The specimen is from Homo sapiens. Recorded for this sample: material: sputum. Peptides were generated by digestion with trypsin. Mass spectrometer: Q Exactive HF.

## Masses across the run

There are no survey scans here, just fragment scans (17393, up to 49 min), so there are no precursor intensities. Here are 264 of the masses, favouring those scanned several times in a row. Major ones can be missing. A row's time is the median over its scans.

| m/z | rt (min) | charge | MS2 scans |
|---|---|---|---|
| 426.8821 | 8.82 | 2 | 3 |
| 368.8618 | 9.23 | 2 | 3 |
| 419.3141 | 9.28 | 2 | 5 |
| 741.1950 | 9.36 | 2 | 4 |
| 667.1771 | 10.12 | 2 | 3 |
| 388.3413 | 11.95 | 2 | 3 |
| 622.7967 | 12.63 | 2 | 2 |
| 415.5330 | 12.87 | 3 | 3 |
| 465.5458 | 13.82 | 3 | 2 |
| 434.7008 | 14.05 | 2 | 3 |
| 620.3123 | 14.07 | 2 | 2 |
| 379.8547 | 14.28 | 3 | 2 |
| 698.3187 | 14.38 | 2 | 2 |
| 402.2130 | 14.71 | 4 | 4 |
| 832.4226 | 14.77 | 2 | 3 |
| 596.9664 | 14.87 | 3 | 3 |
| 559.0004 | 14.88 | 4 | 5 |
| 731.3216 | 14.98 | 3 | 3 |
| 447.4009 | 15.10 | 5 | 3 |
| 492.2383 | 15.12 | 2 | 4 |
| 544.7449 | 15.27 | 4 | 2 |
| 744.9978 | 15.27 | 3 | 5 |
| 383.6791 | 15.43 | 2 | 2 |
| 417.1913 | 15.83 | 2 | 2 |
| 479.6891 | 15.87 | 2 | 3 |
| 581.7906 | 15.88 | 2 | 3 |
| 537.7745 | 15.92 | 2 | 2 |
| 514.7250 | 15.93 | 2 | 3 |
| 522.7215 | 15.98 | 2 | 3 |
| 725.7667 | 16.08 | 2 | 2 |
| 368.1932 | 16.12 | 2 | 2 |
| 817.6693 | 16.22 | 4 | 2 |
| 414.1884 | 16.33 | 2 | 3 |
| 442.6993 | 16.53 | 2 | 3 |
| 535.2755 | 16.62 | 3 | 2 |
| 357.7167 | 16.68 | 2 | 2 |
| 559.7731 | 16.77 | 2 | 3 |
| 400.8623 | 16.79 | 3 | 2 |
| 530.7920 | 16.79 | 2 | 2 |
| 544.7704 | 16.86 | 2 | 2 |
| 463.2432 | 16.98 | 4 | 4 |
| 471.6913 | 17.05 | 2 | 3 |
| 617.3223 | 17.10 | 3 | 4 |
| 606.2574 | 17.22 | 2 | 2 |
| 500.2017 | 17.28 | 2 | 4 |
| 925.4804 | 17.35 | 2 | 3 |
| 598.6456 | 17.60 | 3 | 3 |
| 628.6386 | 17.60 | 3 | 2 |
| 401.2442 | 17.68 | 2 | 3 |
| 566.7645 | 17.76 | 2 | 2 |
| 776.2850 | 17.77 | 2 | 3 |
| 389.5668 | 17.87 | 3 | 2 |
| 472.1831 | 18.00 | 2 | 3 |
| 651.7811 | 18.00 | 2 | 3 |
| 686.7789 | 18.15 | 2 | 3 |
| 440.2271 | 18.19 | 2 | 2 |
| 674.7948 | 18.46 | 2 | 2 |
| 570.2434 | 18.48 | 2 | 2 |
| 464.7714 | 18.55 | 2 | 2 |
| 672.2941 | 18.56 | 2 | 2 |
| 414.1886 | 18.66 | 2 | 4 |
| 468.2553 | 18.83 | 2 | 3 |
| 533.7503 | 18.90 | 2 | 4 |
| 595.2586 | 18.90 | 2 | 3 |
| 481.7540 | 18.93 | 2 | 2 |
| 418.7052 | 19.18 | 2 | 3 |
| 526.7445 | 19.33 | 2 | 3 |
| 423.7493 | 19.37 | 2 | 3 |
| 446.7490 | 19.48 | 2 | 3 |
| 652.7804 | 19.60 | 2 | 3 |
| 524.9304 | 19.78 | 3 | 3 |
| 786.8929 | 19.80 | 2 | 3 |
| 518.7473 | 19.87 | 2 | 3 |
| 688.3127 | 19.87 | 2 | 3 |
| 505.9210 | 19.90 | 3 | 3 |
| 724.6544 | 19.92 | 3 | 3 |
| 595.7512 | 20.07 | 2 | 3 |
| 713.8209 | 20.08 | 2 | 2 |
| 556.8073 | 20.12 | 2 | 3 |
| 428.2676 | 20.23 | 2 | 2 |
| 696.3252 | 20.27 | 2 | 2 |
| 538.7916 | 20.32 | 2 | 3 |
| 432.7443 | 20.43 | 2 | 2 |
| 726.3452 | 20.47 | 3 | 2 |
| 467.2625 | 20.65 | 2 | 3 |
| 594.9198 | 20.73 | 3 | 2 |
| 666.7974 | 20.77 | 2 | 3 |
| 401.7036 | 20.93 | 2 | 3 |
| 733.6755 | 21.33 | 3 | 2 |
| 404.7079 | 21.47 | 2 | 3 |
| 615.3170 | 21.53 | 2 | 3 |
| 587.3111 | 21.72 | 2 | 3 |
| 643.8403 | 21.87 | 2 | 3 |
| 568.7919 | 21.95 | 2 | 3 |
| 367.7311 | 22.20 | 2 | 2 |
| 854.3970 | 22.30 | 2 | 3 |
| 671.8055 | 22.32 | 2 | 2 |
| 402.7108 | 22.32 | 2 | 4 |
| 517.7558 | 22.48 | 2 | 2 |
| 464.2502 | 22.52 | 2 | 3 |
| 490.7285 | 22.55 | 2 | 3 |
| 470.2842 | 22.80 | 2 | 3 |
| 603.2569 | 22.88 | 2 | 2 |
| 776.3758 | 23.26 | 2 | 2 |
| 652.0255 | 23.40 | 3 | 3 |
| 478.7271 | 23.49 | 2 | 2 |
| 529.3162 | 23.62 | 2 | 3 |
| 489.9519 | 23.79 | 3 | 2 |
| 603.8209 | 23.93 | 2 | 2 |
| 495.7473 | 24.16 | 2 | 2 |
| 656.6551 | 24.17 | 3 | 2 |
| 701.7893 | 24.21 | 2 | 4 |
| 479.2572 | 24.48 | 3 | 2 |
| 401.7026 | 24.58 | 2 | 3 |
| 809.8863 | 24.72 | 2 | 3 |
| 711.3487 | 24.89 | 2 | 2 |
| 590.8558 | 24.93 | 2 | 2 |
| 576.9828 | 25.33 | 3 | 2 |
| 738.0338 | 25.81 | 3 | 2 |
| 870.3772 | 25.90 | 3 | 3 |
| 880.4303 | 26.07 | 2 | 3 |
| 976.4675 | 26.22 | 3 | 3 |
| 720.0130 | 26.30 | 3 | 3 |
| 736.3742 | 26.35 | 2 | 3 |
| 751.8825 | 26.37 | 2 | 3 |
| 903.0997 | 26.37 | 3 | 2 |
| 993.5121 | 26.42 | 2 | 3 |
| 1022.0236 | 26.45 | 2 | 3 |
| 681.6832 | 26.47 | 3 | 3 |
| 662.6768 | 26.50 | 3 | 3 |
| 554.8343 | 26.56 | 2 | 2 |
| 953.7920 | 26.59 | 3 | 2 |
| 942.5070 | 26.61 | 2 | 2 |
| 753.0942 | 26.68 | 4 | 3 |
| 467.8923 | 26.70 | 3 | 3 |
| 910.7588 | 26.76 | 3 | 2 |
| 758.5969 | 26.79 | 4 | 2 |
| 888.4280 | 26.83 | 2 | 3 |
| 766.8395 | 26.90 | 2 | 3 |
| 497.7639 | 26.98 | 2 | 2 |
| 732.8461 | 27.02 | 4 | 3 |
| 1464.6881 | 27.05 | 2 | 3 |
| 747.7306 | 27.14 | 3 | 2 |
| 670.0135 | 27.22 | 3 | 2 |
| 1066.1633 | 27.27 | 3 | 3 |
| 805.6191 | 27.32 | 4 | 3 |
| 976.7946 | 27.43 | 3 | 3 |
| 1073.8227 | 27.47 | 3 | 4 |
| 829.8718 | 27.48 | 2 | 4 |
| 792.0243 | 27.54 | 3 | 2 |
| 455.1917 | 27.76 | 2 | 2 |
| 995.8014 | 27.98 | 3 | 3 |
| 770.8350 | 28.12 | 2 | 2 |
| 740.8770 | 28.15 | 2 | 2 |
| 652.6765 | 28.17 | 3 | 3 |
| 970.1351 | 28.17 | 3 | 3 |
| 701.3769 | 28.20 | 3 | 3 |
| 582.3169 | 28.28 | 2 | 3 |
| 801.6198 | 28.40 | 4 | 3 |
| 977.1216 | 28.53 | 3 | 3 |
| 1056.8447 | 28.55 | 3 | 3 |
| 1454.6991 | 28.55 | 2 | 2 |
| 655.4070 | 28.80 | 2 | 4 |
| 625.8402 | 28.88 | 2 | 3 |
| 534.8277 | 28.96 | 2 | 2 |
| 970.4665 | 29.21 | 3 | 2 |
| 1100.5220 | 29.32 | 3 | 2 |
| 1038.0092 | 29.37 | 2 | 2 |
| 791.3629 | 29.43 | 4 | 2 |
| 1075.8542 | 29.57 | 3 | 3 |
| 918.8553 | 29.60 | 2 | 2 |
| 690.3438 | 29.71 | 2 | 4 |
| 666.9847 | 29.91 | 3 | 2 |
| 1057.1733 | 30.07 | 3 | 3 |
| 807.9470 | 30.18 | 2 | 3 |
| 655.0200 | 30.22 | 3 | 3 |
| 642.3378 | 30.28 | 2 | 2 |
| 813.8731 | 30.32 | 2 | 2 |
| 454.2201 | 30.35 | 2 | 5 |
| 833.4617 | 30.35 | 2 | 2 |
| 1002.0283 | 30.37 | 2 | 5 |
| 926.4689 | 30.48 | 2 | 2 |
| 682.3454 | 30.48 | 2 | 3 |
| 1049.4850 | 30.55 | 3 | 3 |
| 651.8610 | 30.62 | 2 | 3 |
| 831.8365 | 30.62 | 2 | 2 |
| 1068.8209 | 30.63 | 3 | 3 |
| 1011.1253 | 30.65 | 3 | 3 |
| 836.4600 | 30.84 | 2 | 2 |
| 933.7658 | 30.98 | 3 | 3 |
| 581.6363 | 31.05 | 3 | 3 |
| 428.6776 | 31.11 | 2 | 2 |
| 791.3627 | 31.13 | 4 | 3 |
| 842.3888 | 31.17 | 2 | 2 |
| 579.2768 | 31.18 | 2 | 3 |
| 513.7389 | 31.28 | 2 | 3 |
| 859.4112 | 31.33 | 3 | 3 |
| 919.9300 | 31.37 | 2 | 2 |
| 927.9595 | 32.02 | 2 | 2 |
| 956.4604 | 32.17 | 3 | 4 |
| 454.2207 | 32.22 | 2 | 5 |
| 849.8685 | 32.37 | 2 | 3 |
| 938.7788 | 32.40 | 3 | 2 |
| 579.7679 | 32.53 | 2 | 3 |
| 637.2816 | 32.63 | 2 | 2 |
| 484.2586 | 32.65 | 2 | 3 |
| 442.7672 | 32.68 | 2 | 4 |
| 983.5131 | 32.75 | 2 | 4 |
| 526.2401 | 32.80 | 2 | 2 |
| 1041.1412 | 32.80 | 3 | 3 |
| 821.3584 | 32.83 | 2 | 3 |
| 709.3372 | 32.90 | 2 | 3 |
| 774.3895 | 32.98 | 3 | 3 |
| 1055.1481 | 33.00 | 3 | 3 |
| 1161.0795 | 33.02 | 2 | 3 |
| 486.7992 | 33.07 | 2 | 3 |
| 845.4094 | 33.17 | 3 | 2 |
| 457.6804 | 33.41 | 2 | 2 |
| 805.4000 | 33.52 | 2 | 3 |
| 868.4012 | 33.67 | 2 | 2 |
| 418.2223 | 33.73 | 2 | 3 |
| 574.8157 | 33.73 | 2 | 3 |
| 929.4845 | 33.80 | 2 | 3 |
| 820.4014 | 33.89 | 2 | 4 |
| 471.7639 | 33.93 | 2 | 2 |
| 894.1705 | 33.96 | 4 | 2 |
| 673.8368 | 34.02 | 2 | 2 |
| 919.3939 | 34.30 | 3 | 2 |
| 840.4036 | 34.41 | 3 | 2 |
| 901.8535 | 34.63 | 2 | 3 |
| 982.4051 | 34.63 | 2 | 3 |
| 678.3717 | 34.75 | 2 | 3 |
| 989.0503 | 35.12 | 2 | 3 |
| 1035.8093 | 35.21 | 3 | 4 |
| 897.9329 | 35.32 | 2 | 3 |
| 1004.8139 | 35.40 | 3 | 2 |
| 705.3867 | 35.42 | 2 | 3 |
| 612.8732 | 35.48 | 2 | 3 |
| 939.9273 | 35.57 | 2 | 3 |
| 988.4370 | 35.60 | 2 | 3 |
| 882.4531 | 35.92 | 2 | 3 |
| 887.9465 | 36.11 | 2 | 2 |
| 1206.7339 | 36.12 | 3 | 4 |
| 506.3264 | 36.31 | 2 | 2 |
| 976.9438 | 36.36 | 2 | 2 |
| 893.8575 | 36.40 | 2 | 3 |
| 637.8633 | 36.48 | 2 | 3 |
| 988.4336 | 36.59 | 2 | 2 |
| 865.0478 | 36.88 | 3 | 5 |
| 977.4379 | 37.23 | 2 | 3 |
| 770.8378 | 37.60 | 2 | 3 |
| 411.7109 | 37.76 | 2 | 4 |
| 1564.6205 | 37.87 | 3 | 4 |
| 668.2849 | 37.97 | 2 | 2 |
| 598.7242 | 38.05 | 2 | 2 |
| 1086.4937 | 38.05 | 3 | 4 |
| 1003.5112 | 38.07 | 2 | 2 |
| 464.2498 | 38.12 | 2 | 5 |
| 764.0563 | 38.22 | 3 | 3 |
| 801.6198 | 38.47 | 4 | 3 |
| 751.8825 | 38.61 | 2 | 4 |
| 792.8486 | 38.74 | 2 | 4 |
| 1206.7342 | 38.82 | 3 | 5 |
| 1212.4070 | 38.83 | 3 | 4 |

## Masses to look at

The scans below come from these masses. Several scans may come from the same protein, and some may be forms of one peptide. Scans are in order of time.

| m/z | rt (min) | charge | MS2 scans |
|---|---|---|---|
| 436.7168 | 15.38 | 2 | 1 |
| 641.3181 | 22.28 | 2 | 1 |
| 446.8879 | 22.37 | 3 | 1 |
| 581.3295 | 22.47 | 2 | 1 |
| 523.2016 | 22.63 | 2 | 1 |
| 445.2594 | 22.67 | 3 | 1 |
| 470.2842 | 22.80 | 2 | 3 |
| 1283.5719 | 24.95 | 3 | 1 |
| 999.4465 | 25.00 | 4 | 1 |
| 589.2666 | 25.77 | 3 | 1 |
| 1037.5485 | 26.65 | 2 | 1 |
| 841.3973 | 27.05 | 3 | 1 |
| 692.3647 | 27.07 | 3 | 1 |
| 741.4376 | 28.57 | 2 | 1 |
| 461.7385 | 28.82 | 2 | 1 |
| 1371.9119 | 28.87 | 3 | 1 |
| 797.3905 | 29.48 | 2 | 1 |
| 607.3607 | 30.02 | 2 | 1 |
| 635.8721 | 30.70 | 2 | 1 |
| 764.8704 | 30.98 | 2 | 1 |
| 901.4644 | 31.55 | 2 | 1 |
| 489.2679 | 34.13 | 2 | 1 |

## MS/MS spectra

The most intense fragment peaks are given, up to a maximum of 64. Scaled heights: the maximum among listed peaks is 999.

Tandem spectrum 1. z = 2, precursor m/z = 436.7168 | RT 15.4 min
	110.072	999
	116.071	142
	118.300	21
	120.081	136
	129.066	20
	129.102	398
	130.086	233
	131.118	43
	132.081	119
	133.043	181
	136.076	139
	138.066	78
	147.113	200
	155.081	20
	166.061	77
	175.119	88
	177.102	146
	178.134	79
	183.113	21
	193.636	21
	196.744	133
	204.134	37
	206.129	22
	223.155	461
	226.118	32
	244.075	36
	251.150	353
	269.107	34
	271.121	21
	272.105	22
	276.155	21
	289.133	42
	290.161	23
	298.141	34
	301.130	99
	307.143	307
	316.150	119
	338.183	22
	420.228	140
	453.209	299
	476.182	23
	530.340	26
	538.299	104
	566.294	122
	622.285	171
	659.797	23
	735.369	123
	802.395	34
Peak identities:
147.113,y1 +K
307.143,y2 +C(cam)
420.228,y3 +L
622.285,y5 +SD
735.369,y6 +L
251.150,b2 +HL
338.183,b3 +S
453.209,b4 +D
566.294,b5 +L
129.102,y1-H2O
130.086,y1-NH3
289.133,y2-H2O
223.155,a2
538.299,a5
298.141,LSD-H2O internal
316.150,LSD internal
476.182,SDLC(cam) internal
110.072,immonium H
133.043,immonium C(cam)
Ranking:
* HLSDLC(cam)K, 0.99

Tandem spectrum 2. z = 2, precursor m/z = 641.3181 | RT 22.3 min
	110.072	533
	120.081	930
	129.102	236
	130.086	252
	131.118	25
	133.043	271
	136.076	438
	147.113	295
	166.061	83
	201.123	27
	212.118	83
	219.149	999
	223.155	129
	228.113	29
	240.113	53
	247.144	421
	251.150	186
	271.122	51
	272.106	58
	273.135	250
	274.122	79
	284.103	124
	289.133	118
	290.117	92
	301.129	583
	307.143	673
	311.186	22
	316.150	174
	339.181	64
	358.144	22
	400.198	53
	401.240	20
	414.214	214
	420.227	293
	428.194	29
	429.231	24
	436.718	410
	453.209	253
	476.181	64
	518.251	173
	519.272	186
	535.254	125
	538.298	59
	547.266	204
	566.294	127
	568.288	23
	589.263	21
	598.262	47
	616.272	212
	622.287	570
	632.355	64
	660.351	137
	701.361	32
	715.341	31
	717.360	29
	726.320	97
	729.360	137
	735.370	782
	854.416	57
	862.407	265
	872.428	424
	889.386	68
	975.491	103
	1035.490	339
Relative to scan 1, the neutral mass is about 409.20 Da heavier. Shared peaks include scan 1's y1, y2, y3, y5 and y6. Moved by the same mass: that scan's b2 to 660.351 (b5 here), b4 to 862.407 (b7 here), b5 to 975.491 (b8 here).
Peak identities:
147.113,y1 +K
307.143,y2 +C(cam)
420.227,y3 +L
535.254,y4 +D
622.287,y5 +S
735.370,y6 +L
872.428,y7 +H
436.718,y7^2
1035.490,y8 +Y
518.251,y8^2
247.144,b2 +FV
547.266,b4 +YH
660.351,b5 +L
862.407,b7 +SD
975.491,b8 +L
129.102,y1-H2O
130.086,y1-NH3
289.133,y2-H2O
290.117,y2-NH3
717.360,y6-H2O
854.416,y7-H2O
219.149,a2
519.272,a4
632.355,a5
201.123,LS internal
223.155,HL-CO internal
251.150,HL internal
273.135,YH-CO internal
274.122,LC(cam) internal
301.129,YH internal
316.150,LSD internal
400.198,VYH internal
414.214,YHL internal
429.231,LSDL internal
453.209,HLSD internal
476.181,SDLC(cam) internal
110.072,immonium H
120.081,immonium F
133.043,immonium C(cam)
136.076,immonium Y
Ranking:
* FVYHLSDLC(cam)K, 0.99

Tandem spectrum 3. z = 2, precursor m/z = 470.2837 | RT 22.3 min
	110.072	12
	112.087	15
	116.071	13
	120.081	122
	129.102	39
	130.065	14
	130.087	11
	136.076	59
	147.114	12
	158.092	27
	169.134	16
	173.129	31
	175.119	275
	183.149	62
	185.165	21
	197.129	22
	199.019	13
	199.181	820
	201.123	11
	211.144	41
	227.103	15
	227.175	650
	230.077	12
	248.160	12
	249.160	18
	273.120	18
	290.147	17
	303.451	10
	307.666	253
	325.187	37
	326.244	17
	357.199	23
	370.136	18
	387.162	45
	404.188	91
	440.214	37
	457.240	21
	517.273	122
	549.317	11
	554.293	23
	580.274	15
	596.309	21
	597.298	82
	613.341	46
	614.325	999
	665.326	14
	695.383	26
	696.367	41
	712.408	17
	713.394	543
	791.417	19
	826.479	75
Peak identities:
175.119,y1 +R
290.147,y2 +N(deam)
404.188,y3 +N
517.273,y4 +L
614.325,y5 +P
307.666,y5^2
713.394,y6 +V
357.199,y6^2
826.479,y7 +I
227.175,b2 +II
326.244,b3 +V
158.092,y1-NH3
273.120,y2-NH3
387.162,y3-NH3
597.298,y5-NH3
696.367,y6-NH3
199.181,a2
169.134,VP-CO internal
183.149,PL-CO internal
197.129,VP internal
211.144,PL internal
230.077,NN(deam) internal
325.187,PLN internal
440.214,PLNN(deam) internal
112.087,immonium R-NH3
Ranking:
* IIVPLNN(deam)R, 0.99

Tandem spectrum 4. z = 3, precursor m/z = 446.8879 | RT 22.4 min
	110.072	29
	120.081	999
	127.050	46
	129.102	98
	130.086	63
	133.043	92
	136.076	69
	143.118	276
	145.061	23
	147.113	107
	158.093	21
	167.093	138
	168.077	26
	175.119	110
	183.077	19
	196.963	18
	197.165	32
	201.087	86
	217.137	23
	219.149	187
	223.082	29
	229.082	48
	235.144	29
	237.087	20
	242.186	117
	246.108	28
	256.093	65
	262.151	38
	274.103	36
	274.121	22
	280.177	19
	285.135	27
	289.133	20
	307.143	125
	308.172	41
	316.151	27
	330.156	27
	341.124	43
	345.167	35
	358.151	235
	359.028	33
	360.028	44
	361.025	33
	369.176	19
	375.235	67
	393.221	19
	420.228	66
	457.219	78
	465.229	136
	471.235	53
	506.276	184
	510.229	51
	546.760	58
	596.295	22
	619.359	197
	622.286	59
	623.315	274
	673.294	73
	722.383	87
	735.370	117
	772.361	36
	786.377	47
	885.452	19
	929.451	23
Compared with scan 2, this peptide measures about 57.02 Da heavier. Shared peaks include that scan's y1, y2, y3, y5 and y6. Moved by the same mass, divided by the ion's charge: scan 2's y7 to 929.451, y7^2 to 465.229, y8^2 to 546.760.
Peak identities:
147.113,y1 +K
307.143,y2 +C(cam)
420.228,y3 +L
622.286,y5 +SD
735.370,y6 +L
929.451,y7 +H(cam)
465.229,y7^2
546.760,y8^2 +Y
596.295,y9^2 +V
129.102,y1-H2O
130.086,y1-NH3
289.133,y2-H2O
219.149,a2
316.151,LSD internal
457.219,VYH(cam) internal
471.235,YH(cam)L internal
510.229,H(cam)LSD internal
110.072,immonium H
120.081,immonium F
133.043,immonium C(cam)
136.076,immonium Y
Ranking:
* FVYH(cam)LSDLC(cam)K, 0.90

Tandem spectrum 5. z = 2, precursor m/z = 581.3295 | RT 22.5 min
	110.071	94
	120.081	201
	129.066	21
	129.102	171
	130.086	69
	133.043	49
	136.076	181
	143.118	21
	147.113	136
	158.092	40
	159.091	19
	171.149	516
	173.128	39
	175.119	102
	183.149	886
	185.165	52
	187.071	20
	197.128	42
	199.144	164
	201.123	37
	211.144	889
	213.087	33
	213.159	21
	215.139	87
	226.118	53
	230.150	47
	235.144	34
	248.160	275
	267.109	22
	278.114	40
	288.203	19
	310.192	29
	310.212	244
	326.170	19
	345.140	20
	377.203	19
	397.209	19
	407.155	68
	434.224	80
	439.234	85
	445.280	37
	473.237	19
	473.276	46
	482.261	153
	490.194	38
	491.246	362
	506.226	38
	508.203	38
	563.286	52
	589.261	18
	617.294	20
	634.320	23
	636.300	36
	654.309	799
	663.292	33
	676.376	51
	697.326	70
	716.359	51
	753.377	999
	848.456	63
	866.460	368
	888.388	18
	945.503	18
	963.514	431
Peak identities:
147.113,y1 +K
248.160,y2 +T
377.203,y3 +E
434.224,y4 +G
491.246,y5 +G
654.309,y6 +Y
753.377,y7 +V
866.460,y8 +L
963.514,y9 +P
482.261,y9^2
199.144,b2 +VV
129.102,y1-H2O
130.086,y1-NH3
230.150,y2-H2O
473.237,y5-H2O
636.300,y6-H2O
848.456,y8-H2O
945.503,y9-H2O
171.149,a2
183.149,PL-CO internal
185.165,LV-CO internal
187.071,GE internal
197.128,VP internal
211.144,PL internal
213.159,LV internal
278.114,YGG internal
310.212,VPL internal
345.140,GGET internal
407.155,YGGE internal
473.276,PLVY internal
136.076,immonium Y
Ranking:
* VVPLVYGGETK, 0.99

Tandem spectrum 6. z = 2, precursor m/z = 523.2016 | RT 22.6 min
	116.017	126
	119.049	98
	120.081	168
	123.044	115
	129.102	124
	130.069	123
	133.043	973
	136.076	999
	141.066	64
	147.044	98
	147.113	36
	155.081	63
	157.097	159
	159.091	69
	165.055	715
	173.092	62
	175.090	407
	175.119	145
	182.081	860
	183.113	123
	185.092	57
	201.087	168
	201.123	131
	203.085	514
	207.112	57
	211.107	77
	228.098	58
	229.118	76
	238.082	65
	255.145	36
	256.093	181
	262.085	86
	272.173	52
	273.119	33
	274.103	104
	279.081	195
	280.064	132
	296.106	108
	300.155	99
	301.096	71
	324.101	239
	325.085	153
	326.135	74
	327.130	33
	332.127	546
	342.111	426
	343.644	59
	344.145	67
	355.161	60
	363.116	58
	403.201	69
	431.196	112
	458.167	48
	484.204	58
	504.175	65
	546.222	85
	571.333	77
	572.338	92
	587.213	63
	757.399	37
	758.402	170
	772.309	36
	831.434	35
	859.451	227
Peak identities:
182.081,y1 +Y
342.111,y2 +C(cam)
203.085,b2 +MA
332.127,b3 +E
431.196,b4 +V
546.222,b5 +D
324.101,y2-H2O
175.090,a2
403.201,a4
256.093,DGT-H2O internal
274.103,DGT internal
300.155,AEV internal
326.135,EVD-H2O internal
344.145,EVD internal
133.043,immonium C(cam)
136.076,immonium Y
Ranking:
* MAEVDGTC(cam)Y, 0.99

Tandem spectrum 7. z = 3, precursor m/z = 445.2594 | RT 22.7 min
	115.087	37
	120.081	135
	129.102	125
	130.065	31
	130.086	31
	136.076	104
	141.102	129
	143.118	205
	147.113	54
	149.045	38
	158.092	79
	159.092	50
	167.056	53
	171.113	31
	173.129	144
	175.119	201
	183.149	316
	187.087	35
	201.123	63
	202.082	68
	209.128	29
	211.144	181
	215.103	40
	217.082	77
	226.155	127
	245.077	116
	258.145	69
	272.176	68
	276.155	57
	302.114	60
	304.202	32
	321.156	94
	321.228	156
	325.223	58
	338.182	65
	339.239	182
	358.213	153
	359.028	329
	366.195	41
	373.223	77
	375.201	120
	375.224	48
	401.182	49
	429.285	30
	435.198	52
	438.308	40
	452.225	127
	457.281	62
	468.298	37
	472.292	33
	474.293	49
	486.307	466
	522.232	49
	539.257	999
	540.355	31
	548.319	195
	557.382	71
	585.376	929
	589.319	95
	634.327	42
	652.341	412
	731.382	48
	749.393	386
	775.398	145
Peak identities:
175.119,y1 +R
338.182,y2 +Y
452.225,y3 +N
539.257,y4 +S
652.341,y5 +L
749.393,y6 +P
375.201,y6^2
226.155,b2 +KP
339.239,b3 +I
486.307,b4 +F
585.376,b5 +V
158.092,y1-NH3
321.156,y2-NH3
435.198,y3-NH3
522.232,y4-NH3
634.327,y5-H2O
731.382,y6-H2O
366.195,y6-H2O^2
209.128,b2-NH3
321.228,b3-H2O
468.298,b4-H2O
557.382,a5
173.129,LS-CO internal
183.149,PI-CO internal
201.123,LS internal
202.082,SN internal
211.144,PI internal
358.213,PIF internal
457.281,PIFV internal
120.081,immonium F
136.076,immonium Y
Ranking:
* KPIFVPLSNYR, 0.99

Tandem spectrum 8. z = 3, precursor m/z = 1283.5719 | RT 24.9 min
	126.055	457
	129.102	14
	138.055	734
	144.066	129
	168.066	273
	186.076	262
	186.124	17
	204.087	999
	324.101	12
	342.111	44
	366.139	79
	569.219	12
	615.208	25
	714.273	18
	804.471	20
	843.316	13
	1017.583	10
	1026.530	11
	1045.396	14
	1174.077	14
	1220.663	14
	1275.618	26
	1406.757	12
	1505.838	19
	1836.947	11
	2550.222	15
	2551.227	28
Peak identities:
342.111,y2 +C(cam)Y
615.208,y5 +DGT
714.273,y6 +V
843.316,y7 +E
1045.396,y9 +MA
804.471,b8
1017.583,b10 +NV
324.101,y2-H2O
138.055,ox HexNAc fragment
144.066,ox HexNAc fragment
168.066,ox HexNAc-2H2O
186.076,ox HexNAc-H2O
204.087,ox HexNAc
366.139,ox HexHexNAc
1174.077,Y0^2
1275.618,Y1^2
2550.222,Y1
186.124,GK internal
2551.227,Y1 13C
Ranking:
* LAGKPTHVN(HexNAc5Hex3)VSVVMAEVDGTC(cam)Y, 0.90

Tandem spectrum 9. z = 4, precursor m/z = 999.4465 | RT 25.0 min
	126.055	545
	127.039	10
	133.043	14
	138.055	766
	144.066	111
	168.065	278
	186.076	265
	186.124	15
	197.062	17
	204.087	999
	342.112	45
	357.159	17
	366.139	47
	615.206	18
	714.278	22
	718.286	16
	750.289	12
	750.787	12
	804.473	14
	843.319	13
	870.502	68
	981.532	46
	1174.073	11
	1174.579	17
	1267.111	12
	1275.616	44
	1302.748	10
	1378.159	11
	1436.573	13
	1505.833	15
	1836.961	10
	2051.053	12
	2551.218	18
Peak identities:
342.112,y2 +C(cam)Y
615.206,y5 +DGT
714.278,y6 +V
843.319,y7 +E
804.473,b8
1302.748,b13
138.055,ox HexNAc fragment
144.066,ox HexNAc fragment
168.065,ox HexNAc-2H2O
186.076,ox HexNAc-H2O
204.087,ox HexNAc
366.139,ox HexHexNAc
1174.073,Y0^2
1275.616,Y1^2
186.124,GK internal
133.043,immonium C(cam)
1174.579,Y0^2 13C
Ranking:
* LAGKPTHVNVSVVMAEVDGTC(cam)Y with an N-glycan of about 1648 Da, composition not settled, 0.90

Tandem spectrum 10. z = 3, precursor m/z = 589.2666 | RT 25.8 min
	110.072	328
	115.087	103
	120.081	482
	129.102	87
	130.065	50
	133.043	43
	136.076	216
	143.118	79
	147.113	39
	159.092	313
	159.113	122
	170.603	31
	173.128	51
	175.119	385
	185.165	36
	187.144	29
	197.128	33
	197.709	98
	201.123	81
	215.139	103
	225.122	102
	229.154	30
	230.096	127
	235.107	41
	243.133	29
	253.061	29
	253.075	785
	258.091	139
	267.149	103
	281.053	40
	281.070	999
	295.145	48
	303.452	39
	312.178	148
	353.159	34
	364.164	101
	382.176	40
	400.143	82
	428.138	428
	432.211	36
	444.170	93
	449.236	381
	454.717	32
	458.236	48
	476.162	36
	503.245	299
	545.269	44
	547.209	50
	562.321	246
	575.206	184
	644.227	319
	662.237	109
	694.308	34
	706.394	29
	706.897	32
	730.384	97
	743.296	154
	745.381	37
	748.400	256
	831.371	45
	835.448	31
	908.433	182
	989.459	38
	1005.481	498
Peak identities:
175.119,y1 +R
312.178,y2 +H
449.236,y3 +H
225.122,y3^2
562.321,y4 +L
748.400,y5 +W
908.433,y6 +C(cam)
454.717,y6^2
1005.481,y7 +P
503.245,y7^2
281.070,b2 +C(pyrocam)H
428.138,b3 +F
575.206,b4 +F
662.237,b5 +S
432.211,y3-NH3
644.227,b5-H2O
743.296,b6-H2O
253.075,a2
400.143,a3
547.209,a4
197.128,VP internal
230.096,PC(cam)-CO internal
235.107,FS internal
258.091,PC(cam) internal
267.149,FF-CO internal
295.145,FF internal
364.164,FFS-H2O internal
382.176,FFS internal
444.170,PC(cam)W internal
694.308,PC(cam)WLH internal
831.371,PC(cam)WLHH internal
110.072,immonium H
120.081,immonium F
133.043,immonium C(cam)
159.092,immonium W
Ranking:
* C(pyrocam)HFFSVPC(cam)WLHHR, 0.75

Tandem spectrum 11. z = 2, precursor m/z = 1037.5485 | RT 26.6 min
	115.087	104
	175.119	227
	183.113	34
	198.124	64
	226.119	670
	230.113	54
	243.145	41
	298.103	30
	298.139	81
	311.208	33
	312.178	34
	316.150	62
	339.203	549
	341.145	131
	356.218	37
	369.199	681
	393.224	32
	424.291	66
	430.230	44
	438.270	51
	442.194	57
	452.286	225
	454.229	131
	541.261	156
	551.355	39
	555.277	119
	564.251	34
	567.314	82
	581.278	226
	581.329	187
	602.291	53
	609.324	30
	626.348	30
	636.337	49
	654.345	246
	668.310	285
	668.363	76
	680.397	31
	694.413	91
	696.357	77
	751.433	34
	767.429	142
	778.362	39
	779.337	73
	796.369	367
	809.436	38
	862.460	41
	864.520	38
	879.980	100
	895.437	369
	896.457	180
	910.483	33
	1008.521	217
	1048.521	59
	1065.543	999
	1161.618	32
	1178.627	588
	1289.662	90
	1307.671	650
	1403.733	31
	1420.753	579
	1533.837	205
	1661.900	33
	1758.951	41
Peak identities:
175.119,y1 +R
312.178,y2 +H
369.199,y3 +G
581.278,y5 +PD
668.310,y6 +S
796.369,y7 +Q
895.437,y8 +V
1008.521,y9 +L
1065.543,y10 +G
1178.627,y11 +L
1307.671,y12 +E
1420.753,y13 +L
1533.837,y14 +L
1661.900,y15 +Q
1758.951,y16 +P
879.980,y16^2
316.150,b3 +VTD
541.261,b5 +PQ
654.345,b6 +L
767.429,b7 +L
564.251,y5-NH3
778.362,y7-H2O
779.337,y7-NH3
1048.521,y10-NH3
1289.662,y12-H2O
1403.733,y13-NH3
183.113,b2-H2O
298.139,b3-H2O
636.337,b6-H2O
626.348,a6
198.124,PQ-CO internal
226.119,PQ internal
339.203,PQL internal
341.145,DPQ internal
356.218,LLE internal
442.194,TDPQ internal
452.286,PQLL internal
454.229,DPQL internal
581.329,PQLLE internal
694.413,PQLLEL internal
Ranking:
* VTDPQLLELGLVQSPDGHR, 0.99

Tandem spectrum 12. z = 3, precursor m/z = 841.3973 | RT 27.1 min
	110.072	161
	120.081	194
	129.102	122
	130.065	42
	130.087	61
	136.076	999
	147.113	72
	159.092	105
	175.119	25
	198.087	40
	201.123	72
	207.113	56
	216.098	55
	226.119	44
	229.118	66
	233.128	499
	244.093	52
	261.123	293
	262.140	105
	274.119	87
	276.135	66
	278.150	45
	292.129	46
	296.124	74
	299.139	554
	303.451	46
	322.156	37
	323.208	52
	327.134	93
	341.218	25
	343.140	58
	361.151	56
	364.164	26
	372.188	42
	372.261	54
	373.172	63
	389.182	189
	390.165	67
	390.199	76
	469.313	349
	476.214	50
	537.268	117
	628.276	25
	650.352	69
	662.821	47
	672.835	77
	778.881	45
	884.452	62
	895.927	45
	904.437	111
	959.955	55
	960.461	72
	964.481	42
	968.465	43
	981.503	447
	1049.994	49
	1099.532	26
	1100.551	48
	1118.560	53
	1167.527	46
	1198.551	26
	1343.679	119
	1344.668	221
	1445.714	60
Peak identities:
147.113,y1 +K
262.140,y2 +D
390.199,y3 +Q
537.268,y4 +F
650.352,y5 +L
884.452,y7 +SF
981.503,y8 +P
1118.560,y9 +H
1344.668,y11 +PQ(deam)
672.835,y11^2
1445.714,y12 +T
904.437,y15^2 +SFQ
968.465,y16^2 +Q
1049.994,y17^2 +Y
327.134,b2 +YY
129.102,y1-H2O
130.087,y1-NH3
372.188,y3-H2O
373.172,y3-NH3
964.481,y8-NH3
1100.551,y9-H2O
778.881,y13-NH3^2
895.927,y15-NH3^2
959.955,y16-NH3^2
299.139,a2
198.087,QS-H2O internal
216.098,QS internal
233.128,YP-CO internal
244.093,QD internal
261.123,YP internal
276.135,FQ internal
292.129,YQ internal
364.164,PQ(deam)H internal
389.182,PYQ internal
476.214,PYQS internal
110.072,immonium H
120.081,immonium F
136.076,immonium Y
960.461,y16-NH3^2 13C
Ranking:
* YYPYQSFQTPQ(deam)HPSFLFQDK, 0.85

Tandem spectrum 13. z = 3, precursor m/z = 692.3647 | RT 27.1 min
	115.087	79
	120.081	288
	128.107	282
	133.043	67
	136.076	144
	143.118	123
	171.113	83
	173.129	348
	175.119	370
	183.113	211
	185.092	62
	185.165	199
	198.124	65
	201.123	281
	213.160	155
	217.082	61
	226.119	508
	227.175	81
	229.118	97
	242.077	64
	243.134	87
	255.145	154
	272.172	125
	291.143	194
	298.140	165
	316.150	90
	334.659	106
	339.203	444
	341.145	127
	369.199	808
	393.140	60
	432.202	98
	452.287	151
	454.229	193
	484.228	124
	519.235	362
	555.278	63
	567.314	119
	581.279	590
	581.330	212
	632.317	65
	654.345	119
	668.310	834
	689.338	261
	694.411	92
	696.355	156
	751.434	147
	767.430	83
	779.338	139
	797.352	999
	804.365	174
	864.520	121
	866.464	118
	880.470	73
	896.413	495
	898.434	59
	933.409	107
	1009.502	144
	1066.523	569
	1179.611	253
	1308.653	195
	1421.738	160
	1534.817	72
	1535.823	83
Against scan 11, this peptide measures about 0.99 Da heavier. The peaks in common include scan 11's b3, b6, b7, y1, y3, y5 and y6. Moved by the same mass: that scan's y7 to 797.352, y8 to 896.413, y9 to 1009.502, y10 to 1066.523, y11 to 1179.611.
Peak identities:
175.119,y1 +R
369.199,y3 +GH
484.228,y4 +D
581.279,y5 +P
291.143,y5^2
668.310,y6 +S
334.659,y6^2
797.352,y7 +Q(deam)
896.413,y8 +V
1009.502,y9 +L
1066.523,y10 +G
1179.611,y11 +L
1308.653,y12 +E
1421.738,y13 +L
1534.817,y14 +L
880.470,y16^2 +PQ
201.123,b2 +VT
316.150,b3 +D
654.345,b6 +PQL
767.430,b7 +L
779.338,y7-H2O
183.113,b2-H2O
298.140,b3-H2O
173.129,a2
143.118,LG-CO internal
171.113,LG internal
185.092,SP internal
185.165,LV-CO internal
198.124,PQ-CO internal
213.160,LV internal
217.082,TD internal
226.119,PQ internal
227.175,LL internal
229.118,VQ(deam) internal
243.134,LE internal
339.203,PQL internal
341.145,DPQ internal
452.287,PQLL internal
454.229,DPQL internal
581.330,PQLLE internal
694.411,PQLLEL internal
1535.823,y14 13C
Ranking:
* VTDPQLLELGLVQ(deam)SPDGHR, 0.99

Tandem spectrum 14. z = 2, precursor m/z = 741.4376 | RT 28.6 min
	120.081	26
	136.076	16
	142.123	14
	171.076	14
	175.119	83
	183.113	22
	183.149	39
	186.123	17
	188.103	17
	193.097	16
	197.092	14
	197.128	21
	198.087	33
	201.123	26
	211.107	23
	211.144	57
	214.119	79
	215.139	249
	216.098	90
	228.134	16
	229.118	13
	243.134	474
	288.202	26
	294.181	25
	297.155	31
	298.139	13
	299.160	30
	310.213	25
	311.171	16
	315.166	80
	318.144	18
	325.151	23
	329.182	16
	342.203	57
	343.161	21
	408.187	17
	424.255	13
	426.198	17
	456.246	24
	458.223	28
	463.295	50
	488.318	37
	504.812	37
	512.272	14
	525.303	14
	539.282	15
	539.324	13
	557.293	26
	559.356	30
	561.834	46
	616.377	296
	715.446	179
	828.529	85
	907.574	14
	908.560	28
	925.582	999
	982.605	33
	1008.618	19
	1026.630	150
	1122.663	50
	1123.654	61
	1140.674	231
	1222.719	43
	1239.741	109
Peak identities:
175.119,y1 +R
288.202,y2 +L
488.318,y4 +SL
559.356,y5 +A
616.377,y6 +G
715.446,y7 +V
828.529,y8 +L
925.582,y9 +P
463.295,y9^2
1026.630,y10 +T
1140.674,y11 +N
1239.741,y12 +V
243.134,b2 +LQ(deam)
342.203,b3 +V
456.246,b4 +N
557.293,b5 +T
907.574,y9-H2O
908.560,y9-NH3
1008.618,y10-H2O
504.812,y10-H2O^2
1122.663,y11-H2O
1123.654,y11-NH3
561.834,y11-H2O^2
1222.719,y12-NH3
539.282,b5-H2O
215.139,a2
183.113,SL-H2O internal
183.149,PL-CO internal
186.123,VN-CO internal
188.103,NT-CO internal
198.087,NT-H2O internal
201.123,SL internal
211.144,PL internal
214.119,VN internal
216.098,NT internal
228.134,VGA internal
229.118,Q(deam)V internal
297.155,VNT-H2O internal
310.213,PLV internal
315.166,VNT internal
329.182,GASL internal
343.161,Q(deam)VN internal
525.303,PLVGAS internal
Ranking:
* LQ(deam)VNTPLVGASLLR, 0.98

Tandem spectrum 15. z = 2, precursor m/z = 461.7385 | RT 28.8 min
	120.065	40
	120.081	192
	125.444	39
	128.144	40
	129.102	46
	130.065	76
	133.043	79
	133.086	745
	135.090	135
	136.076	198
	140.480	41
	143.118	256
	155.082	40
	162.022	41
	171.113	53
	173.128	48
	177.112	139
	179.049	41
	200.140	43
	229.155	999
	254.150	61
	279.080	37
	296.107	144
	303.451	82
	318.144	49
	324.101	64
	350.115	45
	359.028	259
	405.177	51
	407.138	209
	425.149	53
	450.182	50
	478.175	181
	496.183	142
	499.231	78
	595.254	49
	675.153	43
Peak identities:
229.155,y2 +PL
324.101,b2 +C(cam)Y
425.149,b3 +T
496.183,b4 +A
595.254,b5 +V
407.138,b3-H2O
478.175,b4-H2O
133.043,a1
296.107,a2
143.118,AV-CO internal
171.113,AV internal
136.076,immonium Y
Ranking:
* C(cam)YTAVVPL, 0.98

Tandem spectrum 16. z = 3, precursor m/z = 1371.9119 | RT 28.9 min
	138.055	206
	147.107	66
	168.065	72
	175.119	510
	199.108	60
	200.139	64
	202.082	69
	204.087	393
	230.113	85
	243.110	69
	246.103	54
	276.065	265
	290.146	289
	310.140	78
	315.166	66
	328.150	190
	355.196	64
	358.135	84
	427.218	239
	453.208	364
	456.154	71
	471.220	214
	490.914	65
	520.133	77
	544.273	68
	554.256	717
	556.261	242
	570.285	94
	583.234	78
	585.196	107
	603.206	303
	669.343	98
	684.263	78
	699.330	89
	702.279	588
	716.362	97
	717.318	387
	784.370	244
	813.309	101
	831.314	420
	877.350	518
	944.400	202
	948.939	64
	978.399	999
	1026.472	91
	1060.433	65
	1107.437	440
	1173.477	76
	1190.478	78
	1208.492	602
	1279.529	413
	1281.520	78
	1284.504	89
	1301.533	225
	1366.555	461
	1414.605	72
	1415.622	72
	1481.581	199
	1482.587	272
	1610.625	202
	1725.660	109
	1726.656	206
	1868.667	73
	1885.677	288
Peak identities:
175.119,y1 +R
290.146,y2 +D
453.208,y3 +Y
554.256,y4 +T
717.318,y5 +Y
877.350,y6 +C(cam)
978.399,y7 +T
1107.437,y8 +E
1208.492,y9 +T
1279.529,y10 +A
1366.555,y11 +S
1481.581,y12 +D
1610.625,y13 +E
1725.660,y14 +D
1885.677,y15 +C(cam)
276.065,b2 +C(cam)D
603.206,b5 +PTE
702.279,b6 +V
831.314,b7 +E
944.400,b8 +L
1173.477,b10 +DN
1301.533,b11 +Q
1414.605,b12 +I
1190.478,y9-H2O
1868.667,y15-NH3
456.154,b4-H2O
585.196,b5-H2O
684.263,b6-H2O
813.309,b7-H2O
1284.504,b11-NH3
199.108,PT internal
202.082,SN internal
230.113,TQ internal
243.110,NQ internal
310.140,PTE-H2O internal
315.166,SNI internal
328.150,PTE internal
358.135,DNQ internal
427.218,PTEV internal
471.220,LDNQ internal
520.133,C(cam)DED internal
556.261,PTEVE internal
669.343,PTEVEL internal
1482.587,y12 13C
1726.656,y14 13C
Ranking:
* C(cam)DPTEVELDNQIVTATQSNIC(cam)DEDSATETC(cam)YTYDR, 0.99

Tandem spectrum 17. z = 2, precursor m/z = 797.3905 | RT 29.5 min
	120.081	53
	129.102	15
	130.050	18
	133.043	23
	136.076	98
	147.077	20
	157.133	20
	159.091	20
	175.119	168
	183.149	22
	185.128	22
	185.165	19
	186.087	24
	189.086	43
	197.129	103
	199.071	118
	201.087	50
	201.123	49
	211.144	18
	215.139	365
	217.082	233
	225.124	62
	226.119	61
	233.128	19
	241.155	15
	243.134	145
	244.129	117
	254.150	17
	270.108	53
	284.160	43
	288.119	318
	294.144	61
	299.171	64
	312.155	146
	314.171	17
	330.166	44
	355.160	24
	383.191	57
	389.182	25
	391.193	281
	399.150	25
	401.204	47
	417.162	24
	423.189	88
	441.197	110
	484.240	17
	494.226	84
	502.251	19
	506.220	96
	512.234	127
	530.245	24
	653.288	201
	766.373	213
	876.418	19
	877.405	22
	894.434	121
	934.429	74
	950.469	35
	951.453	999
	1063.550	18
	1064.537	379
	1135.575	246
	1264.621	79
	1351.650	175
Peak identities:
175.119,y1 +R
391.193,y3 +SQ(deam)
506.220,y4 +D
653.288,y5 +F
766.373,y6 +I
894.434,y7 +Q
951.453,y8 +G
1064.537,y9 +L
1135.575,y10 +A
1264.621,y11 +E
1351.650,y12 +S
243.134,b2 +EL
330.166,b3 +S
530.245,b5 +EA
876.418,y7-H2O
877.405,y7-NH3
934.429,y8-NH3
225.124,b2-H2O
312.155,b3-H2O
441.197,b4-H2O
512.234,b5-H2O
215.139,a2
502.251,a5
157.133,AL-CO internal
185.128,AL internal
186.087,GQ internal
189.086,SE-CO internal
199.071,SE-H2O internal
201.087,EA internal
201.123,LS internal
217.082,SE internal
270.108,SEA-H2O internal
288.119,SEA internal
299.171,LGQ internal
314.171,EAL internal
401.204,LSEA internal
120.081,immonium F
Ranking:
* ELSEALGQIFDSQ(deam)R, 0.98

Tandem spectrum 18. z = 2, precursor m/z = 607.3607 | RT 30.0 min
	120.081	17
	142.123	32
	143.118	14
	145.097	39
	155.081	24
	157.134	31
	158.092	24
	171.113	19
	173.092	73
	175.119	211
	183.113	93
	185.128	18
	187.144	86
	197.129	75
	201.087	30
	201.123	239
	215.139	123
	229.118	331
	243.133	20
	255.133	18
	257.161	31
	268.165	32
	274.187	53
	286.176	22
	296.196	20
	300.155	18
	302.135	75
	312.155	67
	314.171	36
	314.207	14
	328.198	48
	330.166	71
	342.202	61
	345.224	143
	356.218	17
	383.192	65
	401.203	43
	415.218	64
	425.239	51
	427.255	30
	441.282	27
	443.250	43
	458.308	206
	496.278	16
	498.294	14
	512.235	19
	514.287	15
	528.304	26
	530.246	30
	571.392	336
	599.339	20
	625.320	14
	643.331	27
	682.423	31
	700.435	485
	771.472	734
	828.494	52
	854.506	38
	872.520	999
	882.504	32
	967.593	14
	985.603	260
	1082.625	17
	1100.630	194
Peak identities:
175.119,y1 +R
274.187,y2 +V
345.224,y3 +A
458.308,y4 +L
571.392,y5 +I
700.435,y6 +E
771.472,y7 +A
872.520,y8 +T
985.603,y9 +I
1100.630,y10 +D
229.118,b2 +LD
342.202,b3 +I
443.250,b4 +T
514.287,b5 +A
643.331,b6 +E
158.092,y1-NH3
257.161,y2-NH3
328.198,y3-NH3
441.282,y4-NH3
682.423,y6-H2O
854.506,y8-H2O
967.593,y9-H2O
1082.625,y10-H2O
425.239,b4-H2O
496.278,b5-H2O
625.320,b6-H2O
201.123,a2
314.207,a3
143.118,AV-CO internal
145.097,TA-CO internal
155.081,TA-H2O internal
157.134,LA-CO internal
171.113,AV internal
173.092,TA internal
185.128,LA internal
187.144,IT-CO internal
197.129,IT-H2O internal
201.087,AE internal
215.139,IT internal
243.133,EI internal
268.165,ITA-H2O internal
286.176,ITA internal
302.135,TAE internal
312.155,DIT-H2O internal
314.171,AEI internal
330.166,DIT internal
356.218,EIL internal
401.203,DITA internal
415.218,ITAE internal
427.255,AEIL internal
Ranking:
* LDITAEILAVR, 0.99

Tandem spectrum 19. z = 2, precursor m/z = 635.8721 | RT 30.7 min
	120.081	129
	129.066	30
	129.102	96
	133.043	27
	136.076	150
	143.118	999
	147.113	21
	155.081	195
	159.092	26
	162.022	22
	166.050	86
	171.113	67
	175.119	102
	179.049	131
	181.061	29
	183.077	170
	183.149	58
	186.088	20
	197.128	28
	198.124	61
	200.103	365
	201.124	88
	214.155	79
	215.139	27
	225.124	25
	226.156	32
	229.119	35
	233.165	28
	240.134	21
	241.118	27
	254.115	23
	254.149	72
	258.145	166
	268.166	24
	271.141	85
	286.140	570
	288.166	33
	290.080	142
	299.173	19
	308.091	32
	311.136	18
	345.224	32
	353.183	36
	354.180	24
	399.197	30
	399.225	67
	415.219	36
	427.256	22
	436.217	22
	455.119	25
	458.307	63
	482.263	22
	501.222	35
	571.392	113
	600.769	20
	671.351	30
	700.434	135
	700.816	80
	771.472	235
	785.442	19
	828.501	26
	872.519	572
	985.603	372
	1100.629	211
Relative to scan 18, the neutral mass is about 57.02 Da heavier. The peaks in common include that scan's y3, y4, y5, y6, y7, y8, y9 and y10. Moved by the same mass: scan 18's b2 to 286.140, b3 to 399.225.
Peak identities:
175.119,y1 +R
345.224,y3 +AV
458.307,y4 +L
571.392,y5 +I
700.434,y6 +E
771.472,y7 +A
872.519,y8 +T
985.603,y9 +I
1100.629,y10 +D
171.113,b1 +(cam)-L
286.140,b2 +D
399.225,b3 +I
482.263,b4-H2O
143.118,a1
258.145,a2
197.128,IT-H2O internal
201.124,DI-CO internal
215.139,IT internal
229.119,DI internal
415.219,ITAE internal
427.256,AEIL internal
Ranking:
* (cam)-LDITAEILAVR, 0.85

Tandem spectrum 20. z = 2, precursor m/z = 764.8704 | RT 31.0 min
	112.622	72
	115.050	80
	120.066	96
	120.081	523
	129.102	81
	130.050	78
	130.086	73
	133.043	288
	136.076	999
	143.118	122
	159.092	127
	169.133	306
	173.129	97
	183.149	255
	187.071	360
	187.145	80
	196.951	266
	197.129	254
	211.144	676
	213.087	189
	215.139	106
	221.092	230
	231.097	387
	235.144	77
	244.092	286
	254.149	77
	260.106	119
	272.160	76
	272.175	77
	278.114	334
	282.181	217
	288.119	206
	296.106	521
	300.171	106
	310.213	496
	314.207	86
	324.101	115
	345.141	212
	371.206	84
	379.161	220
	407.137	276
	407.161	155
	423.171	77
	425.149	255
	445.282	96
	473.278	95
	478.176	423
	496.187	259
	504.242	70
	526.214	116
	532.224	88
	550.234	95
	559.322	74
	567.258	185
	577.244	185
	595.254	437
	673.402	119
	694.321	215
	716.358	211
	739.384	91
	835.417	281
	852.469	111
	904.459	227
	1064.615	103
Relative to scan 15, the neutral mass is about 606.26 Da heavier. Recurring here: that scan's b2, b3, b4 and b5. Moved by the same mass: that scan's y2 to 835.417 (y8 here).
Peak identities:
120.066,y1 +T
526.214,y5
835.417,y8 +PLV
324.101,b2 +C(cam)Y
425.149,b3 +T
496.187,b4 +A
595.254,b5 +V
694.321,b6 +V
904.459,b8 +PL
231.097,y2-H2O
288.119,y3-H2O
345.141,y4-H2O
407.137,b3-H2O
478.176,b4-H2O
577.244,b5-H2O
133.043,a1
296.106,a2
567.258,a5
115.050,GG internal
169.133,VP-CO internal
183.149,PL-CO internal
187.071,GE internal
197.129,VP internal
211.144,PL internal
221.092,YG internal
244.092,GGE internal
254.149,TAV-H2O internal
272.160,TAV internal
278.114,YGG internal
310.213,VPL internal
473.278,PLVY internal
136.076,immonium Y
Ranking:
* C(cam)YTAVVPLVYGGET, 0.99

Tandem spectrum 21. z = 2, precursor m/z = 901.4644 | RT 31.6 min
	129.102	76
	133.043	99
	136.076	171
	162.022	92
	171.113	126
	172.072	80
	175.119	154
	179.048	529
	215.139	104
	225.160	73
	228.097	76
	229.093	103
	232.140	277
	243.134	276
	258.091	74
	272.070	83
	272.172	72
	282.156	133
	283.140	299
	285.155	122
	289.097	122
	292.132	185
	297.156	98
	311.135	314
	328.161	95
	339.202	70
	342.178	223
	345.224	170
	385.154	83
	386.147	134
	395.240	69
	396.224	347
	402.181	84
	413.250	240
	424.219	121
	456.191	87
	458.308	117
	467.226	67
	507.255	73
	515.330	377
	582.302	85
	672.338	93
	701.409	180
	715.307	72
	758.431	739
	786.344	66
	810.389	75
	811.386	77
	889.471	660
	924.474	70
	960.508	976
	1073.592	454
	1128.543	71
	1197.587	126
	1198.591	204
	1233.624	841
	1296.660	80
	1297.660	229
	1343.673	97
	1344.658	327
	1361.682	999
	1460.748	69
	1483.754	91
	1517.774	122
Peak identities:
175.119,y1 +R
232.140,y2 +G
345.224,y3 +L
458.308,y4 +L
515.330,y5 +G
701.409,y6 +W
758.431,y7 +G
889.471,y8 +M
960.508,y9 +A
1073.592,y10 +L
1233.624,y11 +C(cam)
1361.682,y12 +Q
1460.748,y13 +V
1517.774,y14 +G
171.113,b2 +LG
285.155,b3 +N
342.178,b4 +G
1344.658,y12-NH3
424.219,b5-NH3
172.072,GN internal
229.093,GNG internal
289.097,QC(cam) internal
328.161,GNGV internal
402.181,QC(cam)L internal
133.043,immonium C(cam)
Ranking:
* LGNGVQC(cam)LAMGWGLLGR, 0.99

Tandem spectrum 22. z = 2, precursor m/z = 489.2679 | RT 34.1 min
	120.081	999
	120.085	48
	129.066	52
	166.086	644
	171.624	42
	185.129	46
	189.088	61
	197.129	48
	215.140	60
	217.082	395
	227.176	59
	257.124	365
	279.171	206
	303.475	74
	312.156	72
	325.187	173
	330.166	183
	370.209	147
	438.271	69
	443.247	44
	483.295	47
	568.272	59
Peak identities:
166.086,y1 +F
279.171,y2 +L
129.066,b2 +AG
257.124,b3 +Q
370.209,b4 +L
483.295,b5 +L
189.088,SE-CO internal
217.082,SE internal
227.176,LL internal
312.156,LSE-H2O internal
330.166,LSE internal
443.247,LLSE internal
120.081,immonium F
Ranking:
* AGQLLSELF, 0.98

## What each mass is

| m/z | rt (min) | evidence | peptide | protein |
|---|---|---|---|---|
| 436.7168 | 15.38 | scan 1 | HLSDLC(cam)K | JCHAIN |
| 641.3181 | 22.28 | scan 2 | FVYHLSDLC(cam)K | JCHAIN |
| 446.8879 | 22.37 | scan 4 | FVYH(cam)LSDLC(cam)K | JCHAIN |
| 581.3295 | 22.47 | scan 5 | VVPLVYGGETK | JCHAIN |
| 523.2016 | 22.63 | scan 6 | MAEVDGTC(cam)Y | IGHA1 |
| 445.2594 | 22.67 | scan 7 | KPIFVPLSNYR | NAPSA |
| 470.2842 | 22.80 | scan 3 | IIVPLNN(deam)R | JCHAIN |
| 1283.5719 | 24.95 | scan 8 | LAGKPTHVN(HexNAc5Hex3)VSVVMAEVDGTC(cam)Y | IGHA1 |
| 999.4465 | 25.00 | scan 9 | LAGKPTHVNVSVVMAEVDGTC(cam)Y carrying about 1648 Da of N-glycan of unsettled composition | IGHA1 |
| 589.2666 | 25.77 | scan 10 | C(pyrocam)HFFSVPC(cam)WLHHR (uncertain) | NAPSA, if the peptide is right |
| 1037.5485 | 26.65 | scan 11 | VTDPQLLELGLVQSPDGHR | BPIFA1 |
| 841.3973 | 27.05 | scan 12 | YYPYQSFQTPQ(deam)HPSFLFQDK | LGALS3BP |
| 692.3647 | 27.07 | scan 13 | VTDPQLLELGLVQ(deam)SPDGHR | BPIFA1 |
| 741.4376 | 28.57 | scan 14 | LQ(deam)VNTPLVGASLLR | BPIFA1 |
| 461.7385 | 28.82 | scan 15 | C(cam)YTAVVPL | JCHAIN |
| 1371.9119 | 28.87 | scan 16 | C(cam)DPTEVELDNQIVTATQSNIC(cam)DEDSATETC(cam)YTYDR | JCHAIN |
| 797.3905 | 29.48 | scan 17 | ELSEALGQIFDSQ(deam)R | LGALS3BP |
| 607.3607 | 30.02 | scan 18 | LDITAEILAVR | BPIFA1 |
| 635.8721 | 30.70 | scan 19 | (cam)-LDITAEILAVR | BPIFA1 |
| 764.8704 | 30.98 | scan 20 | C(cam)YTAVVPLVYGGET | JCHAIN |
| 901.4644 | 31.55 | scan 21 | LGNGVQC(cam)LAMGWGLLGR | ELANE |
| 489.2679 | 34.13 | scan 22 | AGQLLSELF | CES1 (or a close relative) |

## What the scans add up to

- Scans 1, 2, 3, 4, 5, 15, 16 and 20: 7 peptides of Immunoglobulin J chain (JCHAIN, P01591). These scans cover residues 62-69, 83-92, 94-128 and 131-145 of its 159 residues.
- Scans 6, 8 and 9: 2 peptides of Isoform 1 of Immunoglobulin heavy constant alpha 1 (IGHA1, P01876-1). These scans cover residues 332-353 of its 353 residues.
- Scans 11, 13, 14, 18 and 19: 3 peptides of BPI fold-containing family A member 1 (BPIFA1, Q9NP55). These scans cover residues 110-128, 139-152 and 157-167 of its 256 residues.
- Scans 12 and 17: 2 peptides of Galectin-3-binding protein (LGALS3BP, Q08380). These scans cover residues 138-151 and 455-474 of its 585 residues.